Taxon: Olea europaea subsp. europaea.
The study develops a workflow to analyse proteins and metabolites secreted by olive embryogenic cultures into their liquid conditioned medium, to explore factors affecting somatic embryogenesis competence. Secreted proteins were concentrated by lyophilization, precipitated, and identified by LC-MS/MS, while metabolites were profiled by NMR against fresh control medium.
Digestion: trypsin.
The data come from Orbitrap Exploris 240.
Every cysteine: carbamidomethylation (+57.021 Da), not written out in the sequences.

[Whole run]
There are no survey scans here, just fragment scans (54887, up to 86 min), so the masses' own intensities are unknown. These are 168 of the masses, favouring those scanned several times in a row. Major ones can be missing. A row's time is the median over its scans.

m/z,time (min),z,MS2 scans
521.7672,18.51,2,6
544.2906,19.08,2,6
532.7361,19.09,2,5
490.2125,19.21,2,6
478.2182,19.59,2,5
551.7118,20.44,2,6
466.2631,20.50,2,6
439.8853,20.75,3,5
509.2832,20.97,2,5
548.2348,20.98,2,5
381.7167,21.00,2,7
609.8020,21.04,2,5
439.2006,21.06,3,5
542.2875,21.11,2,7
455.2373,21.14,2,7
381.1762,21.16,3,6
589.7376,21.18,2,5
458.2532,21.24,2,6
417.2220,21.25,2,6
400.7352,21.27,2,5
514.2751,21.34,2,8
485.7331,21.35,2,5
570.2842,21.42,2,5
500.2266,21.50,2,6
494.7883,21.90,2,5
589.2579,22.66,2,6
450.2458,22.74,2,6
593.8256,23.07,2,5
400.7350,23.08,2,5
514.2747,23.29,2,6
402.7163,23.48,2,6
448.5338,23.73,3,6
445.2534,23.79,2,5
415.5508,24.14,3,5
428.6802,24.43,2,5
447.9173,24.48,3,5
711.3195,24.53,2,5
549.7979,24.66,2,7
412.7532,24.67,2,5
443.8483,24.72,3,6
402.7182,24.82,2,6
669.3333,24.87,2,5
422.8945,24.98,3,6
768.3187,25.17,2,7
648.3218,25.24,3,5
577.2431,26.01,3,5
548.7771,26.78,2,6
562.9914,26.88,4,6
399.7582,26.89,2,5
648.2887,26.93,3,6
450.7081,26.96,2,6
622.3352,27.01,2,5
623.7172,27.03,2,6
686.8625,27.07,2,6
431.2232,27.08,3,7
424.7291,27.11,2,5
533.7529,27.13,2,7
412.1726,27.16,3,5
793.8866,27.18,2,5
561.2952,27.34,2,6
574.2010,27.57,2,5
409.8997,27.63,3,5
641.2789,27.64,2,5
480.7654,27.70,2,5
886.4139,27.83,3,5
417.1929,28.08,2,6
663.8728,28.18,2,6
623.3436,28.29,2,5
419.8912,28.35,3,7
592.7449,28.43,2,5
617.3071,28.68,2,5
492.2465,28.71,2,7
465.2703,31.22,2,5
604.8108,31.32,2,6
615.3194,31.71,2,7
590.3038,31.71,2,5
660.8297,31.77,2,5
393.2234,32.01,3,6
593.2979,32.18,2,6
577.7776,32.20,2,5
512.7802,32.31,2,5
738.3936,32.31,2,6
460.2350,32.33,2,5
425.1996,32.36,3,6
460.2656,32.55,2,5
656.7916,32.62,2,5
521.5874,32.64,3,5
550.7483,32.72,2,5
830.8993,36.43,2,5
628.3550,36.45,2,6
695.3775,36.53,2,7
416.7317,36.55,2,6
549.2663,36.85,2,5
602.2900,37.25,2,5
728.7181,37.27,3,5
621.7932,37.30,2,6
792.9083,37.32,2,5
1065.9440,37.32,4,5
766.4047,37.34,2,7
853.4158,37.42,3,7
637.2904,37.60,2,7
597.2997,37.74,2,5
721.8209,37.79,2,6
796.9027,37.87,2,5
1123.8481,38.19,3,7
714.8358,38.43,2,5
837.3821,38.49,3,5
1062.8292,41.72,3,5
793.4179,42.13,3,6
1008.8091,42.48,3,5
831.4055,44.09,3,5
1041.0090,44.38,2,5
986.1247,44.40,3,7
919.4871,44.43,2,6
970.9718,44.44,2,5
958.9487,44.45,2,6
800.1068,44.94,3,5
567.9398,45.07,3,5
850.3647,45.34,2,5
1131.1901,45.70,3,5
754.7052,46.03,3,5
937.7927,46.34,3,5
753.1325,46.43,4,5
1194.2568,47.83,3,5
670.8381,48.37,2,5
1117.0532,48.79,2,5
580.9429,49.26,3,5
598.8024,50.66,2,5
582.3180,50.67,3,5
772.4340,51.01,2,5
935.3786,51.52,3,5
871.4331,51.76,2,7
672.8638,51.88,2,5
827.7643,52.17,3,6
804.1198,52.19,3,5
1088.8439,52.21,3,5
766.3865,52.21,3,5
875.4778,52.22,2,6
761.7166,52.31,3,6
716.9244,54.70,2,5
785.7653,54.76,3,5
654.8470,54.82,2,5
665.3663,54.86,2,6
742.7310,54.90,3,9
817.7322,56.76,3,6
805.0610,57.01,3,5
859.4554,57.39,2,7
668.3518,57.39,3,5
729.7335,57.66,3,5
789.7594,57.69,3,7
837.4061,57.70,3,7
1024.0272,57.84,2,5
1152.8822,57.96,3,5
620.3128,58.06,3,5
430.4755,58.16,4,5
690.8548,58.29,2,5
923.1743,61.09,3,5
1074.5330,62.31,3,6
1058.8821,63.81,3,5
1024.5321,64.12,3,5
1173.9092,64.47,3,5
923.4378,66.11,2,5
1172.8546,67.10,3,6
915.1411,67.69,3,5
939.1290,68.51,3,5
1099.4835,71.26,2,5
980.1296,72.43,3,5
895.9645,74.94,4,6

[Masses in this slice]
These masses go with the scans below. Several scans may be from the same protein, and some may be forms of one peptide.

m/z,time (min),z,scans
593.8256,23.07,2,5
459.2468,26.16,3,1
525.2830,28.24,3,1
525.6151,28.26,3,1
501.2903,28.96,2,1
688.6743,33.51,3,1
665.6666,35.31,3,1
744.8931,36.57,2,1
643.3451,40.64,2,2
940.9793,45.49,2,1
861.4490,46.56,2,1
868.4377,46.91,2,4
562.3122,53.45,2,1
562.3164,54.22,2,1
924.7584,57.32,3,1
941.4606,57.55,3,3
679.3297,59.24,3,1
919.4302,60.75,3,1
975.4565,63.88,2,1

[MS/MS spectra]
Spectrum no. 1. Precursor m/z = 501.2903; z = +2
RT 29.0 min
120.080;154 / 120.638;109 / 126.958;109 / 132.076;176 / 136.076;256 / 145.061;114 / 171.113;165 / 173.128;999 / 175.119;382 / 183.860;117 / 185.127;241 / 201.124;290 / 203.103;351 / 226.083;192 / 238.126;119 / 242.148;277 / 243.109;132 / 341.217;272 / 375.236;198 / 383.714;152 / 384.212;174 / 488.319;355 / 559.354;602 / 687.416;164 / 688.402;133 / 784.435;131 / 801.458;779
Proposed peptide: SLNQALSIR [99%]
Source protein: Monocopper oxidase SKS1 (OLEA9_A011547, A0A8S0V274)
Explained peaks: {"y1": 175.119, "y3": 375.236, "y4": 488.319, "y5": 559.354, "y6": 687.416, "y7": 801.458, "b2": 201.124, "y7-NH3": 784.435, "a2": 173.128, "internal-AL": 185.127, "internal-NQ": 243.109}

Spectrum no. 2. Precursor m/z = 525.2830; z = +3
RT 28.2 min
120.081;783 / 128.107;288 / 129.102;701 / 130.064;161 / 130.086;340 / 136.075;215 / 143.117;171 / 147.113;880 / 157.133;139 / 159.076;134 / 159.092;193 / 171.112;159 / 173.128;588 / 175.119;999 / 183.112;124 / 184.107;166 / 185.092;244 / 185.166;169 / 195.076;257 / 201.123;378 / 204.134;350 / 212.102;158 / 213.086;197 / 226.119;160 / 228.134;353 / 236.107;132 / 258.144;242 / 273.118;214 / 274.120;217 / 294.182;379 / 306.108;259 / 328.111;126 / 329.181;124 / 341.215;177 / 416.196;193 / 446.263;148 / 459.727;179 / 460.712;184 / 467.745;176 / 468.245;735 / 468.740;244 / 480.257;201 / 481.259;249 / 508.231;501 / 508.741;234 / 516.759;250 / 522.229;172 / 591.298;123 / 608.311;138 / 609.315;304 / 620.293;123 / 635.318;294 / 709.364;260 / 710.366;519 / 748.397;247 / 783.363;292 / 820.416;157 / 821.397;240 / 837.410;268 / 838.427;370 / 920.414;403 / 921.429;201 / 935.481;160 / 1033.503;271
Proposed peptide: VTGVAILHYSNSQGK [99%]
Source protein: a variant or close relative of Monocopper oxidase SKS1 (OLEA9_A011547, A0A8S0V274)
Explained peaks: {"y1": 147.113, "y2": 204.134, "y6": 620.293, "y7": 783.363, "y8": 920.414, "y8²⁺": 460.712, "y9": 1033.503, "y11²⁺": 609.315, "b2": 201.123, "b3": 258.144, "y1-H2O": 129.102, "y1-NH3": 130.086, "y9-NH3²⁺": 508.741, "b2-H2O": 183.112, "a2": 173.128, "internal-GVA": 228.134, "internal-SQG": 273.118, "internal-TGVA": 329.181, "internal-GVAI": 341.215, "immonium Y": 136.075}

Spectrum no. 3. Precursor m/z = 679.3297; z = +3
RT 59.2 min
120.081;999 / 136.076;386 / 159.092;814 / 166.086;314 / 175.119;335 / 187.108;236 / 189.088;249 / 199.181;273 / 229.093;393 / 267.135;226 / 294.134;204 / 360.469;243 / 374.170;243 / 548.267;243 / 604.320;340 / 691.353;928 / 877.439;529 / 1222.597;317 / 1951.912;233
Proposed peptide: NNLDENILMTWSGIQMR isolated at M+1 [85%]
Source protein: Monocopper oxidase SKS1 (OLEA9_A011547, A0A8S0V274)
Explained peaks: {"y1": 175.119, "y5": 604.320, "y6": 691.353, "y7": 877.439, "y10": 1222.597, "b2": 229.093, "immonium W": 159.092}

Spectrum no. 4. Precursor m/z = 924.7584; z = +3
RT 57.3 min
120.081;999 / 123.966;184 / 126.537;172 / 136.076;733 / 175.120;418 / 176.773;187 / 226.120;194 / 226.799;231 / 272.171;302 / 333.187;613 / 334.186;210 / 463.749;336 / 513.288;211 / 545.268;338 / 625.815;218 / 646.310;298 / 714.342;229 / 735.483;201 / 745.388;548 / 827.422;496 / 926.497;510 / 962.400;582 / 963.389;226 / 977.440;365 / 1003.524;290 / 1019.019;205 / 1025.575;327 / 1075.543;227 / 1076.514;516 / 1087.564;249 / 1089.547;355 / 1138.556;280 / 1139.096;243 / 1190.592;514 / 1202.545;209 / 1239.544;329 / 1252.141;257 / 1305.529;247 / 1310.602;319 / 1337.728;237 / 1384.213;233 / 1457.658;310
Proposed peptide: GGLKDENIVVFMYDDIADNEM(+15.99)NPR isolated at M+1 [90%]
Source protein: Vacuolar-processing enzyme (OLEA9_A104994, A0A8S0U273)
Explained peaks: {"y1": 175.120, "y2": 272.171, "y8": 962.400, "y11": 1305.529, "b7": 714.342, "b8": 827.422, "b9": 926.497, "b9²⁺": 463.749, "b10": 1025.575, "b10²⁺": 513.288, "immonium F": 120.081, "immonium Y": 136.076}

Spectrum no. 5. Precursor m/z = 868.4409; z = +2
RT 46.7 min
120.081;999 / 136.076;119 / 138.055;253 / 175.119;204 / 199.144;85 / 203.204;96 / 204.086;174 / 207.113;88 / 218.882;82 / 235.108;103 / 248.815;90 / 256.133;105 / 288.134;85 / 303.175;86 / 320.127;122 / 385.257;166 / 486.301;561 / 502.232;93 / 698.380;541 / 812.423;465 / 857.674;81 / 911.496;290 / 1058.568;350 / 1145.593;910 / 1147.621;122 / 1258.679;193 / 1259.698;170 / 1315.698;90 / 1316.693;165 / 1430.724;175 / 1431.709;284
Proposed peptide: ASFN(+0.98)GISFVNPDTPIR [90%]
Source protein: Monocopper oxidase SKS1 (OLEA9_A011547, A0A8S0V274)
Explained peaks: {"y1": 175.119, "y3": 385.257, "y4": 486.301, "y6": 698.380, "y7": 812.423, "y8": 911.496, "y9": 1058.568, "y10": 1145.593, "y11": 1258.679, "y12": 1315.698, "y13": 1430.724, "b3-H2O": 288.134, "internal-SF-CO": 207.113, "internal-SF": 235.108, "immonium F": 120.081}

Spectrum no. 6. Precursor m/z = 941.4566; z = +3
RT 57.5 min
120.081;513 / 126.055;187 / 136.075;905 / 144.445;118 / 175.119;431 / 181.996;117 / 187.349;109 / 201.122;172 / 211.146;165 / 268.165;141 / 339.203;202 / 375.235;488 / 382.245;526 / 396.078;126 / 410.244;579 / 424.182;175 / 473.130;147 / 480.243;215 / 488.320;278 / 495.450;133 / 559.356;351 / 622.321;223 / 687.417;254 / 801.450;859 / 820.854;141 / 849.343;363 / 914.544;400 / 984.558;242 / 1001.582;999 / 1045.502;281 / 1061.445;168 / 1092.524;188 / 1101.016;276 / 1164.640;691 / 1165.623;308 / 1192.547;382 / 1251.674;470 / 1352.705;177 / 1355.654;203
Against scan 1, the neutral mass is about 1820.78 Da heavier. Shared peaks include scan 1's y1, y3, y4, y5, y6 and y7.
Proposed peptide: AAGPLPDPPNDFYDTSYSLNQALSIR [99%]
Source protein: Monocopper oxidase SKS1 (OLEA9_A011547, A0A8S0V274)
Explained peaks: {"y1": 175.119, "y3": 375.235, "y4": 488.320, "y5": 559.356, "y6": 687.417, "y7": 801.450, "y8": 914.544, "y9": 1001.582, "y10": 1164.640, "y11": 1251.674, "y12": 1352.705, "y19²⁺": 1101.016, "b5": 410.244, "b7": 622.321, "b11": 1045.502, "b12": 1192.547, "y9-NH3": 984.558, "y19-NH3²⁺": 1092.524, "a5": 382.245, "internal-SL": 201.122, "internal-PL": 211.146, "internal-GPL": 268.165, "internal-AGPL": 339.203, "internal-DPPN": 424.182, "immonium F": 120.081, "immonium Y": 136.075}

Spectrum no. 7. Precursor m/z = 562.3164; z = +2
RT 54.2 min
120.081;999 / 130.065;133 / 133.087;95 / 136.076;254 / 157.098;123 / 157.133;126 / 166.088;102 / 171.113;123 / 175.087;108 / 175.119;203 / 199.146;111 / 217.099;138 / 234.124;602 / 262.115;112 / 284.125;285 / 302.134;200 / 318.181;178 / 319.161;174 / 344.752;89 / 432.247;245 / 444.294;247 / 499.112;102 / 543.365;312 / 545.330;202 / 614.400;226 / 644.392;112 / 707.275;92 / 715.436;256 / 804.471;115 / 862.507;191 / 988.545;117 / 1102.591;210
Proposed peptide: NFFAVILGDK [90%]
Source protein: Vacuolar-processing enzyme (OLEA9_A104994, A0A8S0U273)
Explained peaks: {"y3": 319.161, "y4": 432.247, "y5": 545.330, "y6": 644.392, "y7": 715.436, "y8": 862.507, "b2": 262.115, "y3-NH3": 302.134, "a2": 234.124, "internal-AV": 171.113, "internal-FAV": 318.181, "immonium F": 120.081}

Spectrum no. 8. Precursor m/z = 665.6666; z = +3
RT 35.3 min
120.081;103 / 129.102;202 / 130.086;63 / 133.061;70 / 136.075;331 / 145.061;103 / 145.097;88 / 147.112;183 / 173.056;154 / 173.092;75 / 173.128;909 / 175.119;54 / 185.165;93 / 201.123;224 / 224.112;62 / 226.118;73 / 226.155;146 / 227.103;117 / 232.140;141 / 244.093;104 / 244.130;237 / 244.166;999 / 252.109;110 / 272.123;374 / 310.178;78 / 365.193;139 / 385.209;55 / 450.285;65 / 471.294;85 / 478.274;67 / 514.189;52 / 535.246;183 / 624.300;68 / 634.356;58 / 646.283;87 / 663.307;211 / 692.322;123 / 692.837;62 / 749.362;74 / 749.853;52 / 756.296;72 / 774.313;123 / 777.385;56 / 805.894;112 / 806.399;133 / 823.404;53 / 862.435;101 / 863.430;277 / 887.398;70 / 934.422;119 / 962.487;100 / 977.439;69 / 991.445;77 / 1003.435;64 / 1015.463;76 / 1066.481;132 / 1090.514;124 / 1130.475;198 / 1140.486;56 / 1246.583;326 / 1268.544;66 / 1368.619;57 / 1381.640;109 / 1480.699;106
Proposed peptide: N(+0.98)GVIINHPEGDDVYAGVPK [98%]
Source protein: Vacuolar-processing enzyme (OLEA9_A104994, A0A8S0U273)
Explained peaks: {"y1": 147.112, "y2": 244.166, "y5": 471.294, "y6": 634.356, "y12": 1246.583, "y13²⁺": 692.322, "y14²⁺": 749.362, "y15²⁺": 805.894, "y16²⁺": 862.435, "b2": 173.056, "b3": 272.123, "b4": 385.209, "y1-H2O": 129.102, "y1-NH3": 130.086, "y2-H2O": 226.155, "a2": 145.061, "a3": 244.130, "internal-INH": 365.193, "internal-IINH": 478.274, "immonium Y": 136.075, "y15²⁺ isotope": 806.399}

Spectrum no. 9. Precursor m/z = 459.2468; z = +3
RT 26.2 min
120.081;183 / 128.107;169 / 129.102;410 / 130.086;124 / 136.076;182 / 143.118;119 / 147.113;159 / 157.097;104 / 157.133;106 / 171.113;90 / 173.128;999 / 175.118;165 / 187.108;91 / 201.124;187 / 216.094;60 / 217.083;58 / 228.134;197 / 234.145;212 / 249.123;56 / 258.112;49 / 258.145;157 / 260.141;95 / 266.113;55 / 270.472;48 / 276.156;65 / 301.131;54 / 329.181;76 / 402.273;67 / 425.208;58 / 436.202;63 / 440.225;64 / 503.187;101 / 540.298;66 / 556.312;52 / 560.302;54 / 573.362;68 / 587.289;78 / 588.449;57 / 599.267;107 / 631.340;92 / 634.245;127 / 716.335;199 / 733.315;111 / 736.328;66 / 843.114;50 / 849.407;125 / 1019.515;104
Proposed peptide: VTGVAVLHYSN(+0.98)SK [98%]
Source protein: Monocopper oxidase SKS1 (OLEA9_A011547, A0A8S0V274)
Explained peaks: {"y1": 147.113, "y2": 234.145, "y4": 436.202, "y5": 599.267, "y6": 736.328, "y7": 849.407, "y7²⁺": 425.208, "y9": 1019.515, "b2": 201.124, "b3": 258.145, "y1-H2O": 129.102, "y1-NH3": 130.086, "a2": 173.128, "internal-VA-CO": 143.118, "internal-GV": 157.097, "internal-VA": 171.113, "internal-GVA": 228.134, "internal-HY": 301.131, "internal-TGVA": 329.181, "internal-HYSN(+0.98)": 503.187, "immonium Y": 136.076}

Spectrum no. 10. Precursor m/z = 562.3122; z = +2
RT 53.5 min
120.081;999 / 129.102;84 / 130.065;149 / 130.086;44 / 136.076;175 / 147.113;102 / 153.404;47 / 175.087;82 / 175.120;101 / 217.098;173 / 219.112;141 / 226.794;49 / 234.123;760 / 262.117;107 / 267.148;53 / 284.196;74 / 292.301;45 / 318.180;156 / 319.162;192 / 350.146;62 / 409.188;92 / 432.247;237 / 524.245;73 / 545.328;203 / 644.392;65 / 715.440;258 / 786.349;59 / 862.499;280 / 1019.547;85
Same precursor as scan 7. Shared peaks include scan 7's b2, y3, y4, y5, y6 and y7.
Proposed peptide: NFFAVILGDK [99%]
Source protein: Vacuolar-processing enzyme (OLEA9_A104994, A0A8S0U273)
Explained peaks: {"y1": 147.113, "y3": 319.162, "y4": 432.247, "y5": 545.328, "y6": 644.392, "y7": 715.440, "b2": 262.117, "b3": 409.188, "b8": 862.499, "y1-H2O": 129.102, "y1-NH3": 130.086, "a2": 234.123, "internal-FA": 219.112, "internal-AVI": 284.196, "internal-FAV": 318.180, "immonium F": 120.081}

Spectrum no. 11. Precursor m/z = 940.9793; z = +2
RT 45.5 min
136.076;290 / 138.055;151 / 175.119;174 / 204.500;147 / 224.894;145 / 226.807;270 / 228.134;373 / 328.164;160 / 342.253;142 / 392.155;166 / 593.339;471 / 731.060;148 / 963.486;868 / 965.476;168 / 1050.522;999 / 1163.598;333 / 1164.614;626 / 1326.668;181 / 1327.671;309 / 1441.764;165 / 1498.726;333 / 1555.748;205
Proposed peptide: LNVGGNYISPTGDTGLFR [90%]
Source protein: non-specific serine/threonine protein kinase (OLEA9_A002325, A0A8S0TCL9)
Explained peaks: {"y1": 175.119, "y5": 593.339, "y9": 963.486, "y10": 1050.522, "y11": 1163.598, "y12": 1326.668, "b2": 228.134, "internal-GGNY": 392.155, "immonium Y": 136.076}

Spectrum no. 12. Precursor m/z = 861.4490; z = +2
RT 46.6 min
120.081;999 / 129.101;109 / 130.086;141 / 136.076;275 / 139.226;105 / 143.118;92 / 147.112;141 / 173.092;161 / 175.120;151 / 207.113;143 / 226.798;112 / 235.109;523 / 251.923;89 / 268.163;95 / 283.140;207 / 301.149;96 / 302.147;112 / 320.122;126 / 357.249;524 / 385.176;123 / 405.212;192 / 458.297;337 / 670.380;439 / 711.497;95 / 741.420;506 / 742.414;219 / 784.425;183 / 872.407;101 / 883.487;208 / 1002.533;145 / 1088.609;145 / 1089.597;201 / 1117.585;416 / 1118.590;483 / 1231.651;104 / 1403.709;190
Proposed peptide: ATFNGISFVNPDTPIK isolated at M+1 [75%]; or ATFN(+0.98)GISFVNPDTPIK [25%]
Source protein: a variant or close relative of Monocopper oxidase SKS1 (OLEA9_A011547, A0A8S0V274)
Explained peaks, taking the likeliest candidate: {"y1": 147.112, "y3": 357.249, "y4": 458.297, "y6": 670.380, "y7": 784.425, "y8": 883.487, "y10": 1117.585, "b2": 173.092, "y1-H2O": 129.101, "y1-NH3": 130.086, "b3-H2O": 302.147, "internal-SF-CO": 207.113, "internal-SF": 235.109, "internal-GISF": 405.212, "immonium F": 120.081, "y10 isotope": 1118.590}

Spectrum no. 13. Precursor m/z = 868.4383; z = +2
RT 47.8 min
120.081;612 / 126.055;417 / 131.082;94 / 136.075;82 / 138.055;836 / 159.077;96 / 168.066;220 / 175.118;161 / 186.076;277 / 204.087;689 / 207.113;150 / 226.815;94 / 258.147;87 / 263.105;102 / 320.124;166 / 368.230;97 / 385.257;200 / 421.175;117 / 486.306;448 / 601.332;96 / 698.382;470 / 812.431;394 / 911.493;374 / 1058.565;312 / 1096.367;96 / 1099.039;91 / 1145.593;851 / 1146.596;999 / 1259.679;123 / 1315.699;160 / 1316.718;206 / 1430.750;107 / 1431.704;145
The same precursor as scan 5. The peaks in common include that scan's y4, y6, y7, y8, y9, y10, y12 and y13.
Proposed peptide: ASFN(+0.98)GISFVNPDTPIR [90%]
Source protein: Monocopper oxidase SKS1 (OLEA9_A011547, A0A8S0V274)
Explained peaks: {"y1": 175.118, "y3": 385.257, "y4": 486.306, "y5": 601.332, "y6": 698.382, "y7": 812.431, "y8": 911.493, "y9": 1058.565, "y10": 1145.593, "y12": 1315.699, "y13": 1430.750, "b2": 159.077, "b4": 421.175, "y3-NH3": 368.230, "a2": 131.082, "internal-GIS": 258.147, "internal-FN(+0.98)": 263.105, "internal-FN(+0.98)G": 320.124, "immonium F": 120.081, "y10 isotope": 1146.596}

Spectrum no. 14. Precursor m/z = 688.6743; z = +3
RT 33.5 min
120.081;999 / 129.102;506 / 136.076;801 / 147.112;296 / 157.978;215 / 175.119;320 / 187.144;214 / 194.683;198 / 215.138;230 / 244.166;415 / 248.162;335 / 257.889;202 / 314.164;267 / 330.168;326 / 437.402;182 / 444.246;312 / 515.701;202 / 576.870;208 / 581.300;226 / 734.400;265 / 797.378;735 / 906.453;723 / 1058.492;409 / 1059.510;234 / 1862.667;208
Proposed peptide: THSAALTDFGGVGDGTTLNTK isolated at M+1 [90%]
Source protein: Probable polygalacturonase (OLEA9_A003839, A0A8S0SI19)
Explained peaks: {"y1": 147.112, "y2": 248.162, "y7": 734.400, "y9": 906.453, "b6": 581.300, "b8": 797.378, "b11": 1058.492, "y1-H2O": 129.102, "internal-LT-CO": 187.144, "internal-LT": 215.138, "internal-LTD": 330.168, "immonium F": 120.081}

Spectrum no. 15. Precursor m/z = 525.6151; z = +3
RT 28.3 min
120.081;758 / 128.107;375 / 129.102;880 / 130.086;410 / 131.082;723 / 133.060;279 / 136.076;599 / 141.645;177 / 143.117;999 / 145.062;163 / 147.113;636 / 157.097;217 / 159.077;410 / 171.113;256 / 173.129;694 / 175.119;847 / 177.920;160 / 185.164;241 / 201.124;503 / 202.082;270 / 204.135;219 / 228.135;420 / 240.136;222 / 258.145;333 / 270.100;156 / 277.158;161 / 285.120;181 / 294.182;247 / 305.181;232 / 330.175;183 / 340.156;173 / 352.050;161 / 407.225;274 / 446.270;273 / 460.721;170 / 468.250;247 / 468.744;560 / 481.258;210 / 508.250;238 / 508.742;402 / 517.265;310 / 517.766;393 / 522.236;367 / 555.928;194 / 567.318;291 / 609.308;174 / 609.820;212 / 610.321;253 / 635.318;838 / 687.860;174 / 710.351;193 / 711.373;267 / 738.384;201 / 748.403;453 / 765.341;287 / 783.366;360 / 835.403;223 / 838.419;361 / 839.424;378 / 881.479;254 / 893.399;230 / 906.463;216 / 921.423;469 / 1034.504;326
Proposed peptide: VTGVAILHYSNSQGK isolated at M+1 [70%]; or VTGVAILHYSN(+0.98)SQGK [20%]; or VTGVAILHYSNSQ(+0.98)GK [5%]
Source protein: a variant or close relative of Monocopper oxidase SKS1 (OLEA9_A011547, A0A8S0V274)
Explained peaks, taking the likeliest candidate: {"y1": 147.113, "y2": 204.135, "y7": 783.366, "y8²⁺": 460.721, "y9²⁺": 517.265, "y11²⁺": 609.308, "b2": 201.124, "b3": 258.145, "y1-H2O": 129.102, "y1-NH3": 130.086, "y7-H2O": 765.341, "y9-H2O²⁺": 508.250, "y9-NH3²⁺": 508.742, "b3-H2O": 240.136, "a2": 173.129, "internal-GVA": 228.135, "immonium Y": 136.076, "y9²⁺ isotope": 517.766}

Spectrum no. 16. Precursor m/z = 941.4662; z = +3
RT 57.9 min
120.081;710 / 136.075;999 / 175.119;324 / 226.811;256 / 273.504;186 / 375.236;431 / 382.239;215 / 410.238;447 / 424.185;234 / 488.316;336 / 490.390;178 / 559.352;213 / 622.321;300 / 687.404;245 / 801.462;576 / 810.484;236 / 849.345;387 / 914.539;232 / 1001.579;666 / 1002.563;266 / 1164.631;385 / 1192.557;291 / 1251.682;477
Same precursor as scan 6 and at about the same time. The peaks in common include scan 6's y4, y5, y6, y7, y8, y9, y10 and y11.
Proposed peptide: AAGPLPDPPNDFYDTSYSLNQALSIR [99%]
Source protein: Monocopper oxidase SKS1 (OLEA9_A011547, A0A8S0V274)
Explained peaks: {"y1": 175.119, "y3": 375.236, "y4": 488.316, "y5": 559.352, "y6": 687.404, "y7": 801.462, "y8": 914.539, "y9": 1001.579, "y10": 1164.631, "y11": 1251.682, "b5": 410.238, "b7": 622.321, "b12": 1192.557, "immonium F": 120.081, "immonium Y": 136.075}

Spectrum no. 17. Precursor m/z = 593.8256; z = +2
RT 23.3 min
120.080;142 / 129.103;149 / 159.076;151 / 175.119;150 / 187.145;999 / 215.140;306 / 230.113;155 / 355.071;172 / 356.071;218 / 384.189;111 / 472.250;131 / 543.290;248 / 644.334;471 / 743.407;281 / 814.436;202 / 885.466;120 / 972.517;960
Proposed peptide: TISAAVTAAPER [99%]
Source protein: Pectinesterase (OLEA9_A027176, A0A8S0Q327)
Explained peaks: {"y1": 175.119, "y4": 472.250, "y5": 543.290, "y6": 644.334, "y7": 743.407, "y8": 814.436, "y9": 885.466, "y10": 972.517, "b2": 215.140, "y3-NH3": 384.189, "a2": 187.145, "internal-SA": 159.076, "internal-SAA": 230.113}

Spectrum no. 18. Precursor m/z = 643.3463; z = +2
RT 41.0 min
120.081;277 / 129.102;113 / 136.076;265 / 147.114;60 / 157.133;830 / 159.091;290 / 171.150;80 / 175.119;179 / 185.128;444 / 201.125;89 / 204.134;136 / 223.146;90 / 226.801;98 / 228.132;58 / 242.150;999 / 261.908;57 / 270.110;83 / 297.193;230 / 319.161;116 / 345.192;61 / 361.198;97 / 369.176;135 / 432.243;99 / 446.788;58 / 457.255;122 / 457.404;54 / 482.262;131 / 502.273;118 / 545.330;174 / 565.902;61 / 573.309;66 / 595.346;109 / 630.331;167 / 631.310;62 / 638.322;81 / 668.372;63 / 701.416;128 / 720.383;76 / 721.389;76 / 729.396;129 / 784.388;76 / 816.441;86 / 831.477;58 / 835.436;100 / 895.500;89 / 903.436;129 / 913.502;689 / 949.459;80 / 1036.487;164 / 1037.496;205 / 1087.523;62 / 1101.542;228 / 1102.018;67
Proposed peptide: ALGMPDGVLIN(+0.98)GK [99%]
Source protein: Monocopper oxidase SKS1 (OLEA9_A011547, A0A8S0V274)
Explained peaks: {"y1": 147.114, "y2": 204.134, "y3": 319.161, "y4": 432.243, "y5": 545.330, "y7": 701.416, "y8": 816.441, "y9": 913.502, "y9²⁺": 457.255, "y11": 1101.542, "b2": 185.128, "b3": 242.150, "y1-H2O": 129.102, "y9-H2O": 895.500, "a2": 157.133, "internal-PDG": 270.110, "internal-PDGV": 369.176, "internal-PDGVL": 482.262, "internal-PDGVLI": 595.346}

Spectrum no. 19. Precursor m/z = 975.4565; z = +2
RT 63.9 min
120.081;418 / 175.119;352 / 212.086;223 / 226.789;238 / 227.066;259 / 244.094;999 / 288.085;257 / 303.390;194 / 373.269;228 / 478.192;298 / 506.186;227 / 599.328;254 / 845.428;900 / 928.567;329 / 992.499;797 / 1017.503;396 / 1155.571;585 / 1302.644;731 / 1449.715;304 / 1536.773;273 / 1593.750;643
Proposed peptide: DQIGSFFYFPSLNMQR [90%]
Source protein: Monocopper oxidase SKS1 (OLEA9_A011547, A0A8S0V274)
Explained peaks: {"y1": 175.119, "y7": 845.428, "y8": 992.499, "y9": 1155.571, "y10": 1302.644, "y11": 1449.715, "y13": 1593.750, "b2": 244.094, "b2-NH3": 227.066, "immonium F": 120.081}

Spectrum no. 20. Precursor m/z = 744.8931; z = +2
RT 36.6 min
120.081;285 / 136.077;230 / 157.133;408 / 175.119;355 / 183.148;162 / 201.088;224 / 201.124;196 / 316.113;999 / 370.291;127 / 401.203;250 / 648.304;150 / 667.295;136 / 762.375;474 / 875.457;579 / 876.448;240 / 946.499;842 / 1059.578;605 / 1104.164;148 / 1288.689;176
Proposed peptide: AEDILAINSESGIR isolated at M+1 [99%]
Source protein: Probable polygalacturonase (OLEA9_A003839, A0A8S0SI19)
Explained peaks: {"y1": 175.119, "y7": 762.375, "y8": 875.457, "y9": 946.499, "y10": 1059.578, "b2": 201.088, "b3": 316.113}

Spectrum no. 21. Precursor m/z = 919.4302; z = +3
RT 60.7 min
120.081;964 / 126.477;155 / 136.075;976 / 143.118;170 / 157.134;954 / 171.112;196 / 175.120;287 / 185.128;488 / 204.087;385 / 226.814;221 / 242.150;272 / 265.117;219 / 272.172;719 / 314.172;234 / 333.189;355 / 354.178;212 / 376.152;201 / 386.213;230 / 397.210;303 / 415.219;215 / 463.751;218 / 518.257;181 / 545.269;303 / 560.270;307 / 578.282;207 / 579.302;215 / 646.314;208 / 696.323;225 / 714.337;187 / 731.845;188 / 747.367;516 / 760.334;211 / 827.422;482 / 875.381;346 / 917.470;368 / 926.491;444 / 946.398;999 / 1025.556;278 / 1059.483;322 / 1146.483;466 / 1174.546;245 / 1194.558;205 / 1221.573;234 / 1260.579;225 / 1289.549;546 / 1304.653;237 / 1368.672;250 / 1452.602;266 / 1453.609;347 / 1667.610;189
Proposed peptide: GGLKDENIVVFMYDDIADNEMNPR isolated at M+1 [99%]
Source protein: Vacuolar-processing enzyme (OLEA9_A104994, A0A8S0U273)
Explained peaks: {"y1": 175.120, "y2": 272.172, "y3": 386.213, "y6": 760.334, "y7": 875.381, "y8": 946.398, "y9": 1059.483, "y11": 1289.549, "y12": 1452.602, "b7": 714.337, "b8": 827.422, "b9": 926.491, "b9²⁺": 463.751, "b10": 1025.556, "b7-H2O": 696.323, "internal-GL-CO": 143.118, "internal-IA-CO": 157.134, "internal-GL": 171.112, "internal-IA": 185.128, "immonium F": 120.081, "immonium Y": 136.075, "y12 isotope": 1453.609}

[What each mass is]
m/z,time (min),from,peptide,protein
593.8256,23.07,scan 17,TISAAVTAAPER,Pectinesterase (A0A8S0Q327)
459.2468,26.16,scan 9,VTGVAVLHYSN(+0.98)SK,Monocopper oxidase SKS1 (A0A8S0V274)
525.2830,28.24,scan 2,VTGVAILHYSNSQGK,a variant or close relative of Monocopper oxidase SKS1 (A0A8S0V274)
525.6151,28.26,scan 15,VTGVAILHYSNSQGK isolated at M+1 (uncertain),a variant or close relative of Monocopper oxidase SKS1 (A0A8S0V274)
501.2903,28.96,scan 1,SLNQALSIR,Monocopper oxidase SKS1 (A0A8S0V274)
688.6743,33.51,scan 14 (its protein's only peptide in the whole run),THSAALTDFGGVGDGTTLNTK isolated at M+1,Probable polygalacturonase (A0A8S0SI19) (rests on one peptide)
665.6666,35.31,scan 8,N(+0.98)GVIINHPEGDDVYAGVPK,Vacuolar-processing enzyme (A0A8S0U273)
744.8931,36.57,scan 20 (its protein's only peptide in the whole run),AEDILAINSESGIR isolated at M+1,Probable polygalacturonase (A0A8S0SI19) (rests on one peptide)
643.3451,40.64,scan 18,ALGMPDGVLIN(+0.98)GK,Monocopper oxidase SKS1 (A0A8S0V274)
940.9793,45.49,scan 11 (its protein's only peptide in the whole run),LNVGGNYISPTGDTGLFR,non-specific serine/threonine protein kinase (A0A8S0TCL9) (rests on one peptide)
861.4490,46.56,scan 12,ATFNGISFVNPDTPIK isolated at M+1 (uncertain),a variant or close relative of Monocopper oxidase SKS1 (A0A8S0V274)
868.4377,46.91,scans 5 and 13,ASFN(+0.98)GISFVNPDTPIR,Monocopper oxidase SKS1 (A0A8S0V274)
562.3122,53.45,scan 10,NFFAVILGDK,Vacuolar-processing enzyme (A0A8S0U273)
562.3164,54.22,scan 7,NFFAVILGDK,Vacuolar-processing enzyme (A0A8S0U273)
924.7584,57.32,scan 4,GGLKDENIVVFMYDDIADNEM(+15.99)NPR isolated at M+1,Vacuolar-processing enzyme (A0A8S0U273)
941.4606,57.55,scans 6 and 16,AAGPLPDPPNDFYDTSYSLNQALSIR,Monocopper oxidase SKS1 (A0A8S0V274)
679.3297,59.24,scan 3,NNLDENILMTWSGIQMR isolated at M+1,Monocopper oxidase SKS1 (A0A8S0V274)
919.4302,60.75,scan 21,GGLKDENIVVFMYDDIADNEMNPR isolated at M+1,Vacuolar-processing enzyme (A0A8S0U273)
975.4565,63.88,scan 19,DQIGSFFYFPSLNMQR,Monocopper oxidase SKS1 (A0A8S0V274)

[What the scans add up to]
- Scans 1, 2, 3, 5, 6, 9, 12, 13, 15, 16, 18 and 19: 9 peptides of Monocopper oxidase SKS1 (OLEA9_A011547, A0A8S0V274) or of its close relatives.
- Scans 4, 7, 8, 10 and 21: 3 peptides of Vacuolar-processing enzyme (OLEA9_A104994, A0A8S0U273). These scans cover residues 81-123 and 134-143 of its 487 residues.
- Scans 14 and 20: 2 peptides of Probable polygalacturonase (OLEA9_A003839, A0A8S0SI19). These scans cover residues 76-96 and 340-353 of its 514 residues.